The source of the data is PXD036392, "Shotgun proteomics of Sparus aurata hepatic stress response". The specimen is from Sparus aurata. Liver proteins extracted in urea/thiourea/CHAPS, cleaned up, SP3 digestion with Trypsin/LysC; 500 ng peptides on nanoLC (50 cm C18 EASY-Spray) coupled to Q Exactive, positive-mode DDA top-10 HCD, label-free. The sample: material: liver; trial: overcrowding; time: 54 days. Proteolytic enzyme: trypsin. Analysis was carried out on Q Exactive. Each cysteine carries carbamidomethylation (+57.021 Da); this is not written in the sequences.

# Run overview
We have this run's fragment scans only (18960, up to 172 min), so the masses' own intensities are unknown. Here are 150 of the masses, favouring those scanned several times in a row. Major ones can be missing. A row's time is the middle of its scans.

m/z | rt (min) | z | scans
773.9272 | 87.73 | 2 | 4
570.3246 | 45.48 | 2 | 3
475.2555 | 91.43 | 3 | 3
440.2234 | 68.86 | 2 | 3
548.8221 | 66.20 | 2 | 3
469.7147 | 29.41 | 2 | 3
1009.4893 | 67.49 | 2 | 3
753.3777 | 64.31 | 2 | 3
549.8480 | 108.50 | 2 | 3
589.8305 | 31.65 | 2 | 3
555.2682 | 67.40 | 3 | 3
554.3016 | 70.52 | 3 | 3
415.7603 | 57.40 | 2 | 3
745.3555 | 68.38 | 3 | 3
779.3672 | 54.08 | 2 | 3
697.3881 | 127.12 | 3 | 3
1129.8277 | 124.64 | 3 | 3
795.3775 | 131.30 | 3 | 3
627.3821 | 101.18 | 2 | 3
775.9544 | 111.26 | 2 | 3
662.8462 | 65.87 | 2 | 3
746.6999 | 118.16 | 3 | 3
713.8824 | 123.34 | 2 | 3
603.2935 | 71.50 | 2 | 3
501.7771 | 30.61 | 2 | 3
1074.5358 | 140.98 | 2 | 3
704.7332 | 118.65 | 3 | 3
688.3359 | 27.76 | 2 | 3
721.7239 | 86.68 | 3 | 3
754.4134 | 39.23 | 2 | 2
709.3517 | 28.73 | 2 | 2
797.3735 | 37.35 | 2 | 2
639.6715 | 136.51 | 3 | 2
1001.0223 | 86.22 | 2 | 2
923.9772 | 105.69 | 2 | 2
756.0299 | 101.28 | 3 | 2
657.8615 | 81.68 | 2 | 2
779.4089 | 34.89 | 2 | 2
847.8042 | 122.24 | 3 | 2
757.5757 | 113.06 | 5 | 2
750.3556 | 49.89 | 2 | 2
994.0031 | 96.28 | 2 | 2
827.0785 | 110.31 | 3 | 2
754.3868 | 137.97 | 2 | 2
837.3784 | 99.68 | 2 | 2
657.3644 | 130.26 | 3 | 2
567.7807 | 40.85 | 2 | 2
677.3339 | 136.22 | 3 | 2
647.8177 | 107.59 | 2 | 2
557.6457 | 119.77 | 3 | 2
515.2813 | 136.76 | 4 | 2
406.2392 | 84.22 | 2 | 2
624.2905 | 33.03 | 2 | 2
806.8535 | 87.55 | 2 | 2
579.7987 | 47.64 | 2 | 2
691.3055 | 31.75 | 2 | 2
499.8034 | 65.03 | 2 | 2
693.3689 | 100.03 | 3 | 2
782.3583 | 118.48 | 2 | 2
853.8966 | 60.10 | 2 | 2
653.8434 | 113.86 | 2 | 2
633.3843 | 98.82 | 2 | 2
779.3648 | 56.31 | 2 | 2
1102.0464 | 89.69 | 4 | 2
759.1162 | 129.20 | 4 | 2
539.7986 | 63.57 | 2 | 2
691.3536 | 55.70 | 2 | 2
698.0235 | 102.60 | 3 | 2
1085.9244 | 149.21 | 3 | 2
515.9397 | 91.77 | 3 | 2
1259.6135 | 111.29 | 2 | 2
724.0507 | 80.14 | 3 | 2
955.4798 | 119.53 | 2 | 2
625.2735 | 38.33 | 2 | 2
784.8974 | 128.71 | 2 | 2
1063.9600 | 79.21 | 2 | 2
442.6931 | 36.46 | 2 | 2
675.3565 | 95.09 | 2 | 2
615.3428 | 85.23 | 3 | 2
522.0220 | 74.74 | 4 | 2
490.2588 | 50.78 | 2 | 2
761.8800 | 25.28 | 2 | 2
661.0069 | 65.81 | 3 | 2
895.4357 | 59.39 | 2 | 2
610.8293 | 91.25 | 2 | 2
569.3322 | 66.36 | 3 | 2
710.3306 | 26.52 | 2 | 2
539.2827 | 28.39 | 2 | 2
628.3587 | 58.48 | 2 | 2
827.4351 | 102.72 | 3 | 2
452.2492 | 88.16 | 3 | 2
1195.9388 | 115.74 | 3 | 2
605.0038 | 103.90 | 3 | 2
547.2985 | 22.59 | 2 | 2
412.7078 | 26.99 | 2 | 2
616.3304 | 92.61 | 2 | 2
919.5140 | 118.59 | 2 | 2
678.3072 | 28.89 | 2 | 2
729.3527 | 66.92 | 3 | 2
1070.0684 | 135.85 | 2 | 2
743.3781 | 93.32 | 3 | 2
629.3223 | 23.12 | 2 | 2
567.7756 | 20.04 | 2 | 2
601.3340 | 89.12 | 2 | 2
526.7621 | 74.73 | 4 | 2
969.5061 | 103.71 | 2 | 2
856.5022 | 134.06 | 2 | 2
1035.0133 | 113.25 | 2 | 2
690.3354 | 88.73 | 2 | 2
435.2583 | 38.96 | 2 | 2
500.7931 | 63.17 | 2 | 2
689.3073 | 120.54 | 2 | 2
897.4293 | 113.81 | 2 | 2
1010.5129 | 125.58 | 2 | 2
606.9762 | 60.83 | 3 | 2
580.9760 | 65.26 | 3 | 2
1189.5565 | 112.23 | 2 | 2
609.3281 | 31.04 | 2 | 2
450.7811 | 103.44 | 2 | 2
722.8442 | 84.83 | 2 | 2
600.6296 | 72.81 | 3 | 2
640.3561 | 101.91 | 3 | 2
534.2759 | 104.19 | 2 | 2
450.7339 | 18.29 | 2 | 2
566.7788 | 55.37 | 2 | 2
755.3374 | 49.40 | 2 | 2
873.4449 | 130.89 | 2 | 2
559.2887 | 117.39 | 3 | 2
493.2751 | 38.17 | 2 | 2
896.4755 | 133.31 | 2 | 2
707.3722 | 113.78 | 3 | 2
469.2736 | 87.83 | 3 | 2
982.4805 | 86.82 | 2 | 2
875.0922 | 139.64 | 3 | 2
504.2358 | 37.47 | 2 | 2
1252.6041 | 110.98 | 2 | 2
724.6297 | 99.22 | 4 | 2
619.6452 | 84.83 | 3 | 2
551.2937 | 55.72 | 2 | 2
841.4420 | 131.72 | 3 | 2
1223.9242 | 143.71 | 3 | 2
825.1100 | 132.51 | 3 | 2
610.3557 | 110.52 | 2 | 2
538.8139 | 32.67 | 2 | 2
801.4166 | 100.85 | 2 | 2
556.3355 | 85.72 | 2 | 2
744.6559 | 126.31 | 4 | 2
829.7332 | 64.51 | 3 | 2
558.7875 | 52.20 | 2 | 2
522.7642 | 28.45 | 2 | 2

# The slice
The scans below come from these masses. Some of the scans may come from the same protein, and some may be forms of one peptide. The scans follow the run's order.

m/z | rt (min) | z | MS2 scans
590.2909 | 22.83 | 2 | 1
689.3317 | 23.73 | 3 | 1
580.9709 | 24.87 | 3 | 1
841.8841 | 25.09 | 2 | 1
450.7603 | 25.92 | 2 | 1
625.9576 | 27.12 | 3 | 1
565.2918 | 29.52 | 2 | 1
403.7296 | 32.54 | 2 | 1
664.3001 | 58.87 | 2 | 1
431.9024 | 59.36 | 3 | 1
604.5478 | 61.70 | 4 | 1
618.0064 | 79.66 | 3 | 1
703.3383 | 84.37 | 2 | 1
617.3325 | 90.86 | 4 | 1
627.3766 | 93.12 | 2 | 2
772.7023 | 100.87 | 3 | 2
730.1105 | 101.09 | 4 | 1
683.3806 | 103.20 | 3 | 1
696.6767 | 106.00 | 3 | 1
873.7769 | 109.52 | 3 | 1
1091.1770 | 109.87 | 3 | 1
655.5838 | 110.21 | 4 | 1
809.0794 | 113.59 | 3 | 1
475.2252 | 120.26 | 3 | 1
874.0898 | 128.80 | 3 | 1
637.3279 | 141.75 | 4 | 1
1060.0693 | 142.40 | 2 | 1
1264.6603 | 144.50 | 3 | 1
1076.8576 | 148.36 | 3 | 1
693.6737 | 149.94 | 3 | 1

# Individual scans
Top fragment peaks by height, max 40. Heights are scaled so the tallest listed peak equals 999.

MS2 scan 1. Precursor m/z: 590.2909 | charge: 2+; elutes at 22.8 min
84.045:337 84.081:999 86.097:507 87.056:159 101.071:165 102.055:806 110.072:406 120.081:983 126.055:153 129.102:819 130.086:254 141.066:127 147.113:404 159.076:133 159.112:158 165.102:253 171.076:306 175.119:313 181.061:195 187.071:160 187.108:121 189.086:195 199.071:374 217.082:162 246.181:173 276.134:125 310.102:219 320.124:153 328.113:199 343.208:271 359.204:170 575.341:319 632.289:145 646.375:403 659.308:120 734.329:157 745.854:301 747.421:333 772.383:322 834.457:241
Best hit: ESESTATEVVK
Certainty: 99%
Source protein: ATPase family AAA domain containing 3A (ATAD3A, A0A671VQ31)
Matched peaks:
147.113 → y1
246.181 → y2
575.341 → y5
646.375 → y6
747.421 → y7
834.457 → y8
217.082 → b2
129.102 → y1-H2O
130.086 → y1-NH3
199.071 → b2-H2O
328.113 → b3-H2O
102.055 → a1
189.086 → a2
84.045 → immonium E-H2O
84.081 → immonium K-NH3

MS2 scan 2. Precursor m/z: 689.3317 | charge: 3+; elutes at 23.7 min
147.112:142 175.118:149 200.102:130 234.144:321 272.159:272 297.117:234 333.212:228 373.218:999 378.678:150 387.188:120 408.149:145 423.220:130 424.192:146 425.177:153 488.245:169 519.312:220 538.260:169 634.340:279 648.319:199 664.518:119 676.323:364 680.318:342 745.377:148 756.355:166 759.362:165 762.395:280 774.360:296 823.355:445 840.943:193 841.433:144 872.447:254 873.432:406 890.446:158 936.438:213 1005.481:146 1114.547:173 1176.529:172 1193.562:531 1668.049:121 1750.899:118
Best hit: IKEDSNSVSTDQQDSVVSK
Certainty: 99%
Source protein: Nucleotide exchange factor SIL1 (sil1, A0A671VB29)
Matched peaks:
147.112 → y1
234.144 → y2
333.212 → y3
519.312 → y5
634.340 → y6
762.395 → y7
890.446 → y8
1005.481 → y9
1193.562 → y11
774.360 → b7
873.432 → b8
1176.529 → b11
745.377 → y7-NH3
872.447 → y8-H2O
756.355 → b7-H2O
378.678 → b7-H2O 2+

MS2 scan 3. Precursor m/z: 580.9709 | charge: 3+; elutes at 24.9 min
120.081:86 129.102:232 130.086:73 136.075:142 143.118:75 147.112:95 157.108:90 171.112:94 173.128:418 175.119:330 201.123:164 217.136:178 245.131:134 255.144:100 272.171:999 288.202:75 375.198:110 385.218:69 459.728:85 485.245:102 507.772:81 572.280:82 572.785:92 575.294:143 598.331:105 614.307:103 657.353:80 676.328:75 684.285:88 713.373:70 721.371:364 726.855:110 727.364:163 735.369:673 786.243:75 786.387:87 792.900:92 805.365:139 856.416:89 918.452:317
Best hit: RQEALEEQSRLEPR
Certainty: 99%
Source protein: CDK5 regulatory subunit associated protein 3 (CDK5RAP3, A0A671WQT3)
Matched peaks:
175.119 → y1
272.171 → y2
507.772 → y8 2+
792.900 → y13 2+
485.245 → b4
598.331 → b5
856.416 → b7
614.307 → b10 2+
735.369 → b12 2+
157.108 → y1-H2O
255.144 → y2-NH3
726.855 → b12-NH3 2+
575.294 → prec-NH3 3+

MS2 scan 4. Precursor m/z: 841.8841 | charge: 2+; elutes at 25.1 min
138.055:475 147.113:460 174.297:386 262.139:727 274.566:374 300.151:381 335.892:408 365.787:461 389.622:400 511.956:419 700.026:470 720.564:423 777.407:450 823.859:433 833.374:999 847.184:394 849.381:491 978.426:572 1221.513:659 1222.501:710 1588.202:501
Best hit: RFGSGGESAEQDSLDK
Certainty: 90%
Source protein: Glutamate receptor (si:ch211-251b21.1, A0A671XX64)
Matched peaks:
147.113 → y1
262.139 → y2
849.381 → b9
978.426 → b10
1221.513 → b12
833.374 → prec-NH3 2+

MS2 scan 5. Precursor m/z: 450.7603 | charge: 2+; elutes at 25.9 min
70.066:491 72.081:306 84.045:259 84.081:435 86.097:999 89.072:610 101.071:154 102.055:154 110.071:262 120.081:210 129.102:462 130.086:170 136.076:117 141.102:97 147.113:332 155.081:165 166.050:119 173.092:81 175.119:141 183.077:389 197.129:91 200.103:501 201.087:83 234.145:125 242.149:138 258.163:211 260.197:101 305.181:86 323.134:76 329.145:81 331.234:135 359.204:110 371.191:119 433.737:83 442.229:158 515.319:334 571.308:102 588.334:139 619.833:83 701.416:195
Best hit: AQIQEAIK
Certainty: 90%
Source protein: histidine--tRNA ligase (HARS1, A0A671VC14)
Matched peaks:
147.113 → y1
260.197 → y2
331.234 → y3
588.334 → y5
701.416 → y6
200.103 → b2
129.102 → y1-H2O
130.086 → y1-NH3
571.308 → y5-NH3
183.077 → b2-NH3
329.145 → internal-QEA
371.191 → internal-IQE
442.229 → internal-IQEA
84.045 → immonium E-H2O
84.081 → immonium K-NH3
86.097 → immonium L/I
101.071 → immonium Q
102.055 → immonium E

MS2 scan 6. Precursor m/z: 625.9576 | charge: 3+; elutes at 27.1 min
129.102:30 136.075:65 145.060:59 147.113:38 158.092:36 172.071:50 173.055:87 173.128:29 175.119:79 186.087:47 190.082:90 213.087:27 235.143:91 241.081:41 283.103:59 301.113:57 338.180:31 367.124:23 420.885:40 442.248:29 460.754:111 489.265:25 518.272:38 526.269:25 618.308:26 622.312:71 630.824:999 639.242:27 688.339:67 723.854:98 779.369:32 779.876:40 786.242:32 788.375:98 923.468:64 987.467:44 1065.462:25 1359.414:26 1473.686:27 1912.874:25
Best hit: DGQEADPQDNNRVVYR
Certainty: 99%
Source protein: Leukotriene A(4) hydrolase (LTA4H, A0A671UCF5)
Matched peaks:
175.119 → y1
338.180 → y2
460.754 → y7 2+
518.272 → y8 2+
630.824 → y10 2+
688.339 → y11 2+
723.854 → y12 2+
788.375 → y13 2+
173.055 → b2
301.113 → b3
158.092 → y1-NH3
622.312 → y10-NH3 2+
779.369 → y13-H2O 2+
779.876 → y13-NH3 2+
283.103 → b3-H2O
145.060 → a2
186.087 → internal-GQ
213.087 → internal-DP
136.075 → immonium Y

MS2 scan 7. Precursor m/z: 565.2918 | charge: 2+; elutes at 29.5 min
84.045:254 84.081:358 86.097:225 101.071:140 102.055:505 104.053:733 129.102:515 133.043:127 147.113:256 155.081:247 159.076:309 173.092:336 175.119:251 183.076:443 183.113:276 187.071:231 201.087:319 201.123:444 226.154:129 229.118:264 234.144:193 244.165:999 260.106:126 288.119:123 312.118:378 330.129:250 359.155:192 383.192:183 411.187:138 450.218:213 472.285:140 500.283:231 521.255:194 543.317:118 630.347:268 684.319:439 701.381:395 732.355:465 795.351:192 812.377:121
Best hit: EAEVASAEVPK
Certainty: 99%
Source protein: ATPase family AAA domain containing 3A (ATAD3A, A0A671VQ31)
Matched peaks:
147.113 → y1
244.165 → y2
543.317 → y5
630.347 → y6
701.381 → y7
201.087 → b2
330.129 → b3
129.102 → y1-H2O
226.154 → y2-H2O
183.076 → b2-H2O
312.118 → b3-H2O
411.187 → b4-H2O
102.055 → a1
173.092 → a2
288.119 → internal-SAE
359.155 → internal-ASAE
84.045 → immonium E-H2O
84.081 → immonium K-NH3
Another precursor seems to contribute: DAMQYASESK/2 at m/z 565.25, with b2 187.071, y2 234.144, y4 450.218, y5 521.255, y6 684.319, y7 812.377

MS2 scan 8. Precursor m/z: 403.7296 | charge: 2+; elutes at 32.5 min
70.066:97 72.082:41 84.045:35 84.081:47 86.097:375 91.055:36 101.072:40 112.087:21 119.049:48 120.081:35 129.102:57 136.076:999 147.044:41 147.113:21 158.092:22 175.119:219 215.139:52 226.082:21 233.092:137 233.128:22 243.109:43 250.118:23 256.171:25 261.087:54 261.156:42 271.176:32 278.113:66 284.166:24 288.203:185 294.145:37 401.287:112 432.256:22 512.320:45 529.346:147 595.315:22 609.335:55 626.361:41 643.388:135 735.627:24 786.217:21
Best hit: unassigned

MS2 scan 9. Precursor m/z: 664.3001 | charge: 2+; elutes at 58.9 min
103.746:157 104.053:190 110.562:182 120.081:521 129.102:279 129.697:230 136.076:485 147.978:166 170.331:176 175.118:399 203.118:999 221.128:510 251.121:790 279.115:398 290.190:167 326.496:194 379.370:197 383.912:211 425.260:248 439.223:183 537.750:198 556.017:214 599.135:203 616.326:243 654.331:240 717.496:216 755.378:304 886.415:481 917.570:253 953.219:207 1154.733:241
Best hit: FMYMTNDLHR
Certainty: 99%
Source protein: Glutathione S-transferase kappa (gstk1, A0A671WAQ9)
Matched peaks:
175.118 → y1
425.260 → y3
654.331 → y5
755.378 → y6
886.415 → y7
279.115 → b2
251.121 → a2
104.053 → immonium M
120.081 → immonium F
136.076 → immonium Y

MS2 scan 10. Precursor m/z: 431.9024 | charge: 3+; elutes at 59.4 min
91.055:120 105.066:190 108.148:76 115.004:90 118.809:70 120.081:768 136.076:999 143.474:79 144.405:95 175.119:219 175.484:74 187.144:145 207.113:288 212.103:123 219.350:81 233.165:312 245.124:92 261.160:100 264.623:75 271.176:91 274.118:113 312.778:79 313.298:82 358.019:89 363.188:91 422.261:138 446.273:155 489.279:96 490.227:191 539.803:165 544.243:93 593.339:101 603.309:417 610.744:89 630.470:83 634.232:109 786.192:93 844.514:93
Best hit: SQTDRLFALSR
Certainty: 99%
Source protein: Isochorismatase domain containing 2 (ISOC2, A0A671W7Y1)
Matched peaks:
175.119 → y1
446.273 → y4
593.339 → y5
489.279 → y8 2+
539.803 → y9 2+
245.124 → y2-NH3
844.514 → y7-H2O
120.081 → immonium F

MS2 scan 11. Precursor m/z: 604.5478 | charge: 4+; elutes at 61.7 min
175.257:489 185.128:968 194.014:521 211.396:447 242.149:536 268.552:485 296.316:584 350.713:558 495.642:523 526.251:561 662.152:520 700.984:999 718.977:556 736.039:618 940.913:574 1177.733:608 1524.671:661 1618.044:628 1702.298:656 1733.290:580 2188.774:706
Best hit: LALQSGAHLAFNHREEDYTDK
Certainty: 60%
Source protein: Crystallin, zeta (quinone reductase) (CRYZ, A0A671VR93), if the peptide is right
Matched peaks:
526.251 → y4
1524.671 → y12
185.128 → b2

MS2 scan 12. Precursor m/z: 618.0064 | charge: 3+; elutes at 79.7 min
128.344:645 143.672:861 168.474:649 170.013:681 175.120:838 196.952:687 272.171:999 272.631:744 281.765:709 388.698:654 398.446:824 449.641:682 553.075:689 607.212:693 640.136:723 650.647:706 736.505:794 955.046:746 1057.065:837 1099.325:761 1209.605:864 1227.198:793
Best hit: unknown

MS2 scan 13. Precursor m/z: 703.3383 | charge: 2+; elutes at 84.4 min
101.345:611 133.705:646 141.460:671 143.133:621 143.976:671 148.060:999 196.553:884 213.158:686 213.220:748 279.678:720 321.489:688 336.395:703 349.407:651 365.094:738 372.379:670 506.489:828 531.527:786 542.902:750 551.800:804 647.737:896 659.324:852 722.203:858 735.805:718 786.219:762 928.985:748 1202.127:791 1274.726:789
Best hit: IVSAQSLSEDDIE
Certainty: 60%
Source protein: Translocase of outer mitochondrial membrane 20b (TOMM20, A0A671VBY7), if the peptide is right
Matched peaks:
148.060 → y1
213.158 → b2

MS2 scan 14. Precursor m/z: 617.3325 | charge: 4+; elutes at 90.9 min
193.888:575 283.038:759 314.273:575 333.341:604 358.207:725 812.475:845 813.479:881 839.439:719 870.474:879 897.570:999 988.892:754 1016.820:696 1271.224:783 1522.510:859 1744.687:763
Best hit: LRPAFLGGIMQGSGNKPPGMVPNK
Certainty: 60%
Source protein: Glutathione S-transferase kappa (gstk1, A0A671WAQ9), if the peptide is right
Matched peaks:
358.207 → y3
839.439 → y8
812.475 → b8
813.479 → b8 13C

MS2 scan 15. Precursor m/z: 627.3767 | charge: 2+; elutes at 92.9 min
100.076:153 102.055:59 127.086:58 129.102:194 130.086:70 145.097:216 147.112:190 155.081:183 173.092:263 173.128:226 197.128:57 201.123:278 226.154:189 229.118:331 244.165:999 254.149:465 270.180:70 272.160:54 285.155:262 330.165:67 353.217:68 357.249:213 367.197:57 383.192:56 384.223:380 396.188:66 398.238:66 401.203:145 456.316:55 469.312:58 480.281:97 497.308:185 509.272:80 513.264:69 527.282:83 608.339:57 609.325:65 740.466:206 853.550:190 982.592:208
Best hit: ATVEINGLVIPK
Certainty: 99%
Source protein: Cytochrome P450 3A (LOC115579252, A0A671TVE8)
Matched peaks:
147.112 → y1
244.165 → y2
357.249 → y3
456.316 → y4
740.466 → y7
853.550 → y8
982.592 → y9
173.092 → b2
272.160 → b3
401.203 → b4
129.102 → y1-H2O
130.086 → y1-NH3
226.154 → y2-H2O
155.081 → b2-H2O
254.149 → b3-H2O
383.192 → b4-H2O
145.097 → a2
173.128 → internal-TV-CO
201.123 → internal-TV
229.118 → internal-VE
270.180 → internal-GLV
285.155 → internal-ING
330.165 → internal-TVE
384.223 → internal-NGLV
398.238 → internal-INGL
102.055 → immonium E

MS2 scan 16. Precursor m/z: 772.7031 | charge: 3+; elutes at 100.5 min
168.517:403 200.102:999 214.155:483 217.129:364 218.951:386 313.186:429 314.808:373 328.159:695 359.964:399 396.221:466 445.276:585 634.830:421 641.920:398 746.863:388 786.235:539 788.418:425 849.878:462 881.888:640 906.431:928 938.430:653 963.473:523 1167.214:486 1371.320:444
Best hit: unassigned

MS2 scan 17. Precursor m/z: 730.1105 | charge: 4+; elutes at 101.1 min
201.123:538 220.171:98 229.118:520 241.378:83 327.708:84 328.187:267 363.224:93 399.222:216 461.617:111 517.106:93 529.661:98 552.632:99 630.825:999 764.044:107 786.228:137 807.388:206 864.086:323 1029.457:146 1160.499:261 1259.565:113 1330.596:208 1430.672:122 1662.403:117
Best hit: DLVAVMSAVRDGQEADPQDNNRVVYR
Certainty: 60%
Source protein: Leukotriene A(4) hydrolase (LTA4H, A0A671UCF5), if the peptide is right
Matched peaks:
630.825 → y10 2+
807.388 → y21 3+
864.086 → y23 3+
229.118 → b2
328.187 → b3
399.222 → b4
201.123 → a2

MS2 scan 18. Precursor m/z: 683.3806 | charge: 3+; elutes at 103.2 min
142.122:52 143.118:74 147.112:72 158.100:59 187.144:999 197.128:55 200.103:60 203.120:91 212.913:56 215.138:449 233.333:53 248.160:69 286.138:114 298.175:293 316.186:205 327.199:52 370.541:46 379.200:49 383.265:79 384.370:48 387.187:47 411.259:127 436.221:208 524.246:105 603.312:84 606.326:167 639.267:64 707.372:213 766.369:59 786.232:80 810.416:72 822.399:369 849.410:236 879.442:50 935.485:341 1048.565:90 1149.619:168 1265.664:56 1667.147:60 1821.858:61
Best hit: none found

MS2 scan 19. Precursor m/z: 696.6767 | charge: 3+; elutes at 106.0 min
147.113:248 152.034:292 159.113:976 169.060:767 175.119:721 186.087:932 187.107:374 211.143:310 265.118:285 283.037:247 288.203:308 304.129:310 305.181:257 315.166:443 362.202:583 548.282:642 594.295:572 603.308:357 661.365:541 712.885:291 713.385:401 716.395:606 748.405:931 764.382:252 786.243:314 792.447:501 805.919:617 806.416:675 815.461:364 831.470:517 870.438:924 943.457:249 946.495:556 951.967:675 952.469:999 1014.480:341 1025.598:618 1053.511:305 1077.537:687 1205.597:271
Best hit: GQYEDALQIYDSQVFRR
Certainty: 90%
Source protein: Tetratricopeptide repeat protein 38 (TTC38, A0A671YTU2)
Matched peaks:
175.119 → y1
792.447 → y6
712.885 → y11 2+
748.405 → y12 2+
805.919 → y13 2+
870.438 → y14 2+
951.967 → y15 2+
186.087 → b2
1053.511 → y8-NH3
943.457 → y15-NH3 2+
169.060 → b2-NH3
713.385 → y11 2+ 13C
806.416 → y13 2+ 13C
952.469 → y15 2+ 13C
Another precursor seems to contribute: SVQMDGLLWGASK/2 at m/z 696.35, with y1 147.113, b2 187.107, y3 305.181, b3 315.166, y4 362.202, y5 548.282, y6 661.365, y8 831.470, y9 946.495, y10 1077.537, y11 1205.597

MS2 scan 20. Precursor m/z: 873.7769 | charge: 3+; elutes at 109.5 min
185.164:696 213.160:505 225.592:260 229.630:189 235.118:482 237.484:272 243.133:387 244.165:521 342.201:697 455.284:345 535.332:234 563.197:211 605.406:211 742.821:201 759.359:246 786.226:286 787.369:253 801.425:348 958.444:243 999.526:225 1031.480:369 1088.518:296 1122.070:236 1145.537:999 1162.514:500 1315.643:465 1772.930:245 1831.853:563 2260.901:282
Best hit: LVELVPHPETAATVMDDTHALMTK
Certainty: 90%
Source protein: Crystallin, lambda 1 (CRYL1, A0A671UE50)
Matched peaks:
801.425 → y7
1031.480 → y9
1162.514 → y10
1831.853 → y17
213.160 → b2
342.201 → b3
455.284 → b4
185.164 → a2

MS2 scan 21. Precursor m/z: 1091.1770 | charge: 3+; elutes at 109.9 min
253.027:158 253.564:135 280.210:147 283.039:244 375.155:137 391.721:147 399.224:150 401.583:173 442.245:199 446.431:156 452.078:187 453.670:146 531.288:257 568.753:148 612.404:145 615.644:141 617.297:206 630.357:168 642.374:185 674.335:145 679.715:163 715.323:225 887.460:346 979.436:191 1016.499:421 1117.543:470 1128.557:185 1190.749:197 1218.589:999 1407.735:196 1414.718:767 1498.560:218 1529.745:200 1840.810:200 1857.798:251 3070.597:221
Best hit: ESASFLEDTYKNDELDPVTTEEQVQEVR
Certainty: 90%
Source protein: Mitofusin 2 (MFN2, A0A671TSR2)
Matched peaks:
531.288 → y4
630.357 → y5
887.460 → y7
1016.499 → y8
1117.543 → y9
1218.589 → y10
1414.718 → y12
1529.745 → y13
375.155 → b4
1857.798 → b16
617.297 → b6-H2O
399.224 → internal-PVTT

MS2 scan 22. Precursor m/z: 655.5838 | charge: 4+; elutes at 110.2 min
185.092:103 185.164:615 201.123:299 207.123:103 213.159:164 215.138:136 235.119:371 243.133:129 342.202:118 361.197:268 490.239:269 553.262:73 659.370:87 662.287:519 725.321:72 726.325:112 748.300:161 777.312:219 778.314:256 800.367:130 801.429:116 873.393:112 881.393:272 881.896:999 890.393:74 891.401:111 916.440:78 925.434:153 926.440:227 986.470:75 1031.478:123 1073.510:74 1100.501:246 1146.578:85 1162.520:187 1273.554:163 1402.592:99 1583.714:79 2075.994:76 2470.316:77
The same neutral mass as scan 20, in a different charge state. Recurring here: scan 20's b2, b3, y7, y9 and y10.
Best hit: LVELVPHPETAATVMDDTHALMTK
Certainty: 90%
Source protein: Crystallin, lambda 1 (CRYL1, A0A671UE50)
Matched peaks:
801.429 → y7
1031.478 → y9
1162.520 → y10
213.159 → b2
342.202 → b3
185.164 → a2

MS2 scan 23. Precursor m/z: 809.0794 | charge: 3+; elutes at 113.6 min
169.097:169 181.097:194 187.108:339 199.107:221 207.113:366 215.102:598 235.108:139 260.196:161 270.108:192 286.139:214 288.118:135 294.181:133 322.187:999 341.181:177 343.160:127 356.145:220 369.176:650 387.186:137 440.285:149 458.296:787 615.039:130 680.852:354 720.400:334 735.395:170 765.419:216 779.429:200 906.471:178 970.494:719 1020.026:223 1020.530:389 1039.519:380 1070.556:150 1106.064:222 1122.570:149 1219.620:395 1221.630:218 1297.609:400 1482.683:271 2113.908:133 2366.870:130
Best hit: VDATVENEVASRFEVTGYPTLK
Certainty: 90%
Source protein: Protein disulfide-isomerase A4 (PDIA4, A0A671WKI0)
Matched peaks:
260.196 → y2
458.296 → y4
779.429 → y7
970.494 → y17 2+
1020.026 → y18 2+
1070.556 → y19 2+
1106.064 → y20 2+
215.102 → b2
286.139 → b3
387.186 → b4
440.285 → y4-H2O
369.176 → b4-H2O
187.108 → a2
270.108 → internal-DAT-H2O
288.118 → internal-DAT
343.160 → internal-VEN
1020.530 → y18 2+ 13C

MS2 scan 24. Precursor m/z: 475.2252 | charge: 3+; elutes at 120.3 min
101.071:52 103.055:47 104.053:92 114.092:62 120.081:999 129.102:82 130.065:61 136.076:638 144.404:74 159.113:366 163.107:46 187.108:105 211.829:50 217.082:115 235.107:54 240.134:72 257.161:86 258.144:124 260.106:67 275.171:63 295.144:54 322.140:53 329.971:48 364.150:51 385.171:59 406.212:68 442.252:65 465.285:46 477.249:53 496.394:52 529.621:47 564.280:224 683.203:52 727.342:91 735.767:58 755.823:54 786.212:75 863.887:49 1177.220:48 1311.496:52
Best hit: SVTDFFYSAMQK
Certainty: 99%
Source protein: Cytochrome P450 3A (LOC115579252, A0A671TVE8)
Matched peaks:
275.171 → y2
406.212 → y3
477.249 → y4
564.280 → y5
727.342 → y6
187.108 → b2
129.102 → y1-H2O
257.161 → y2-H2O
258.144 → y2-NH3
385.171 → b4-H2O
159.113 → a2
217.082 → internal-TD
260.106 → internal-MQ
295.144 → internal-FF
322.140 → internal-YSA
364.150 → internal-TDF
101.071 → immonium Q
104.053 → immonium M
120.081 → immonium F
136.076 → immonium Y

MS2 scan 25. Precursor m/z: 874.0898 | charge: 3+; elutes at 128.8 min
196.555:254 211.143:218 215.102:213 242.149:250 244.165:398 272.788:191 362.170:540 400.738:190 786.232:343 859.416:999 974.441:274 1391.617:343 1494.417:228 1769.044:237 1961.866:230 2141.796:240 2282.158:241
Best hit: VDFLQLMIDSQNNKDPSGVEQDK
Certainty: 60%
Source protein: Cytochrome P450 3A (LOC115579252, A0A671TVE8), if the peptide is right
Matched peaks:
859.416 → y8
974.441 → y9
215.102 → b2
362.170 → b3

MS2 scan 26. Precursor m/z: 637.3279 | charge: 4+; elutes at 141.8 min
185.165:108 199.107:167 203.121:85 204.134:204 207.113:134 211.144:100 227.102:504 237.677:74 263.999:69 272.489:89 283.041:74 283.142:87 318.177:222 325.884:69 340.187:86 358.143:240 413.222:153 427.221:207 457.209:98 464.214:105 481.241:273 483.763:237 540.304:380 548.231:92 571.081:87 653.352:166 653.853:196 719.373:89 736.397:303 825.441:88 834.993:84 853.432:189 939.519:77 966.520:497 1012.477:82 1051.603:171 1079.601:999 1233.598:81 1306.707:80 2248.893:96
Best hit: THLRDMVILPEMVGSMVGVYNGK
Certainty: 90%
Source protein: 40S ribosomal protein S15 (RPS15, A0A671UJX3)
Matched peaks:
204.134 → y2
318.177 → y3
481.241 → y4
736.397 → y7
853.432 → b7
427.221 → b7 2+
966.520 → b8
483.763 → b8 2+
1079.601 → b9
540.304 → b9 2+
653.352 → b11 2+
464.214 → y4-NH3
719.373 → y7-NH3
825.441 → a7
1051.603 → a9
199.107 → internal-PE-CO
211.144 → internal-LP
227.102 → internal-PE
340.187 → internal-LPE
358.143 → internal-PEM
457.209 → internal-PEMV
653.853 → b11 2+ 13C

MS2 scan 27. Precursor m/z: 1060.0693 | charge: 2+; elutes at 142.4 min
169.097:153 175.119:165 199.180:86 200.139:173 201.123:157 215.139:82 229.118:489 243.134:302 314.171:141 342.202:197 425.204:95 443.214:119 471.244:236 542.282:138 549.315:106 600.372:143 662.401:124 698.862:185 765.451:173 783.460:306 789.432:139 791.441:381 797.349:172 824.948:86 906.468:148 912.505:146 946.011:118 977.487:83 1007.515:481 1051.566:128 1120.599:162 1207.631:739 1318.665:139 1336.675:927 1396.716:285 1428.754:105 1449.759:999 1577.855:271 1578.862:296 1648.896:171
Best hit: VELEAKLESLTDEINFLR
Certainty: 99%
Source protein: Cytoskeletal type II keratin 8 (A0A1S6JYS2)
Matched peaks:
175.119 → y1
549.315 → y4
662.401 → y5
791.441 → y6
906.468 → y7
1007.515 → y8
1120.599 → y9
1207.631 → y10
1336.675 → y11
1449.759 → y12
1577.855 → y13
789.432 → y13 2+
1648.896 → y14
824.948 → y14 2+
946.011 → y16 2+
229.118 → b2
342.202 → b3
471.244 → b4
542.282 → b5
783.460 → b7
912.505 → b8
1318.665 → y11-H2O
765.451 → b7-H2O
201.123 → a2
200.139 → internal-AK
215.139 → internal-LT
243.134 → internal-EL
314.171 → internal-LEA
443.214 → internal-ELEA
1578.862 → y13 13C

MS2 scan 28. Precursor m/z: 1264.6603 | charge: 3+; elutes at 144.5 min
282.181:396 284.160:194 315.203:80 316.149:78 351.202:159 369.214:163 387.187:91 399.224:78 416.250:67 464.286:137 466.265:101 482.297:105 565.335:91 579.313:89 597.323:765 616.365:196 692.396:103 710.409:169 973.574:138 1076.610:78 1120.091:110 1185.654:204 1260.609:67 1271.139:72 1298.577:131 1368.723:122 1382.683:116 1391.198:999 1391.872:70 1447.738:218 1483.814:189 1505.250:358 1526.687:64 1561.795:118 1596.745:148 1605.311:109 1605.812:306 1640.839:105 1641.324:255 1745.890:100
Best hit: TTVPIASIDIPSGWDVEQGRADGLQPDMLISLTAPK
Certainty: 90%
Source protein: NAD(P)H-hydrate epimerase (NAXE, A0A671Z005)
Matched peaks:
315.203 → y3
416.250 → y4
616.365 → y6
973.574 → y9
1185.654 → y11
1483.814 → y14
1120.091 → y21 2+
1391.198 → y26 2+
1447.738 → y27 2+
1505.250 → y28 2+
1561.795 → y29 2+
1605.311 → y30 2+
1640.839 → y31 2+
1745.890 → y33 2+
399.224 → b4
1382.683 → y26-NH3 2+
284.160 → b3-H2O
565.335 → b6-H2O
282.181 → internal-PIA
316.149 → internal-SID
369.214 → internal-PIAS
387.187 → internal-ASID
482.297 → internal-PIASI
597.323 → internal-PIASID
1605.812 → y30 2+ 13C

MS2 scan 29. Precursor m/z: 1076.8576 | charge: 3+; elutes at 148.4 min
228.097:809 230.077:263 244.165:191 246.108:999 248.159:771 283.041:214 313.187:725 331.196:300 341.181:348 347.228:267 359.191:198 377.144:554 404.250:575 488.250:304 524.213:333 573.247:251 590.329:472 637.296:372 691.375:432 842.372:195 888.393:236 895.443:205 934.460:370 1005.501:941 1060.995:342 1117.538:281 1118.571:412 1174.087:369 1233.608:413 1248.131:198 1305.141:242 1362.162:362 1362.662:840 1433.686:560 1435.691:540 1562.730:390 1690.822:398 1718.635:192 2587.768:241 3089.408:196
Best hit: SGTIFDNFLITDDVKEAEDIANETWGVTK
Certainty: 99%
Source protein: Calreticulin (calr3b, A0A671YW03)
Matched peaks:
248.159 → y2
347.228 → y3
404.250 → y4
590.329 → y5
691.375 → y6
934.460 → y8
1005.501 → y9
1118.571 → y10
1233.608 → y11
1362.662 → y12
1433.686 → y13
1562.730 → y14
1690.822 → y15
895.443 → y16 2+
1060.995 → y19 2+
1117.538 → y20 2+
1174.087 → y21 2+
1362.162 → y24 2+
1435.691 → y25 2+
246.108 → b3
359.191 → b4
228.097 → b3-H2O
341.181 → b4-H2O
488.250 → b5-H2O
331.196 → a4
230.077 → internal-DN
377.144 → internal-FDN
524.213 → internal-FDNF

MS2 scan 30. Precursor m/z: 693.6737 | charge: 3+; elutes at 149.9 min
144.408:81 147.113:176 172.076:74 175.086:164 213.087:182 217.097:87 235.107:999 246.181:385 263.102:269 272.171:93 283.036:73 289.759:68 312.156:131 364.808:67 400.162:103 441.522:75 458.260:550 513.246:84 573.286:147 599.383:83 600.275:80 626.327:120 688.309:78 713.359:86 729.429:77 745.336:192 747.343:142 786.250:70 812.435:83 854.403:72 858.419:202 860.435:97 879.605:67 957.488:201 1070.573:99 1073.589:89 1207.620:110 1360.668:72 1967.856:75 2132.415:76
Best hit: DFFSLFDHIVLGDDPDVK
Certainty: 99%
Source protein: Pseudouridine-5'-phosphatase (PUDP, A0A671YEZ5)
Matched peaks:
147.113 → y1
246.181 → y2
458.260 → y4
573.286 → y5
688.309 → y6
745.336 → y7
858.419 → y8
957.488 → y9
1070.573 → y10
1207.620 → y11
263.102 → b2
235.107 → a2
213.087 → internal-DP
312.156 → internal-PDV
400.162 → internal-FDH
513.246 → internal-LFDH

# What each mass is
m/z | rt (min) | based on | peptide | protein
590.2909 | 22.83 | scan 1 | ESESTATEVVK | ATAD3A
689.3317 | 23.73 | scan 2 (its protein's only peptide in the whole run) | IKEDSNSVSTDQQDSVVSK | sil1 (rests on one peptide)
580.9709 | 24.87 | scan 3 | RQEALEEQSRLEPR | CDK5RAP3
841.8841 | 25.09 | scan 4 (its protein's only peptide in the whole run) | RFGSGGESAEQDSLDK | si:ch211-251b21.1 (rests on one peptide)
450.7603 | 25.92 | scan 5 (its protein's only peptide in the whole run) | AQIQEAIK | HARS1 (rests on one peptide)
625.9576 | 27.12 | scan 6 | DGQEADPQDNNRVVYR | LTA4H
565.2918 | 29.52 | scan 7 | EAEVASAEVPK | ATAD3A
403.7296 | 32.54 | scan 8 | unknown | -
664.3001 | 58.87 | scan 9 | FMYMTNDLHR | gstk1
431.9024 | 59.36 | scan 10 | SQTDRLFALSR | ISOC2
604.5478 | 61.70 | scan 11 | LALQSGAHLAFNHREEDYTDK (uncertain) | CRYZ, if the peptide is right
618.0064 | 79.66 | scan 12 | unknown | -
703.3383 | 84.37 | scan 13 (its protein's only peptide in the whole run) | IVSAQSLSEDDIE (uncertain) | TOMM20, if the peptide is right (rests on one peptide)
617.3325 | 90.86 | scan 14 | LRPAFLGGIMQGSGNKPPGMVPNK (uncertain) | gstk1, if the peptide is right
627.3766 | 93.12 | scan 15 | ATVEINGLVIPK | Cytochrome P450 3A (A0A671TVE8)
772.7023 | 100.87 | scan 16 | unknown | -
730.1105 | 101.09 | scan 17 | DLVAVMSAVRDGQEADPQDNNRVVYR (uncertain) | LTA4H, if the peptide is right
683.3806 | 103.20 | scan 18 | unknown | -
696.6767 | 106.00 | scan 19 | GQYEDALQIYDSQVFRR | TTC38
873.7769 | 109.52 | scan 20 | LVELVPHPETAATVMDDTHALMTK | CRYL1
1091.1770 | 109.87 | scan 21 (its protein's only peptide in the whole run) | ESASFLEDTYKNDELDPVTTEEQVQEVR | MFN2 (rests on one peptide)
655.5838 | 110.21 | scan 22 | LVELVPHPETAATVMDDTHALMTK | CRYL1
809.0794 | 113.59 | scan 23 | VDATVENEVASRFEVTGYPTLK | PDIA4
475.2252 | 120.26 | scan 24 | SVTDFFYSAMQK | Cytochrome P450 3A (A0A671TVE8)
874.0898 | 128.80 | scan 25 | VDFLQLMIDSQNNKDPSGVEQDK (uncertain) | Cytochrome P450 3A (A0A671TVE8), if the peptide is right
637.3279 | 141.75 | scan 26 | THLRDMVILPEMVGSMVGVYNGK | RPS15
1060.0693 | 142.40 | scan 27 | VELEAKLESLTDEINFLR | Cytoskeletal type II keratin 8 (A0A1S6JYS2)
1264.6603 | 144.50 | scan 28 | TTVPIASIDIPSGWDVEQGRADGLQPDMLISLTAPK | NAXE
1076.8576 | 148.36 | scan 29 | SGTIFDNFLITDDVKEAEDIANETWGVTK | calr3b
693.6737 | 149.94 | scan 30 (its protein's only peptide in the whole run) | DFFSLFDHIVLGDDPDVK | PUDP (rests on one peptide)

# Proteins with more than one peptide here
- Scans 1 and 7: 2 peptides of ATPase family AAA domain containing 3A (ATAD3A, A0A671VQ31). These scans cover residues 898-908 and 943-953 of its 1112 residues.
- Scans 15 and 24: 2 peptides of Cytochrome P450 3A (LOC115579252, A0A671TVE8). These scans cover residues 244-255 and 382-393 of its 512 residues. Scan 25 may belong here too.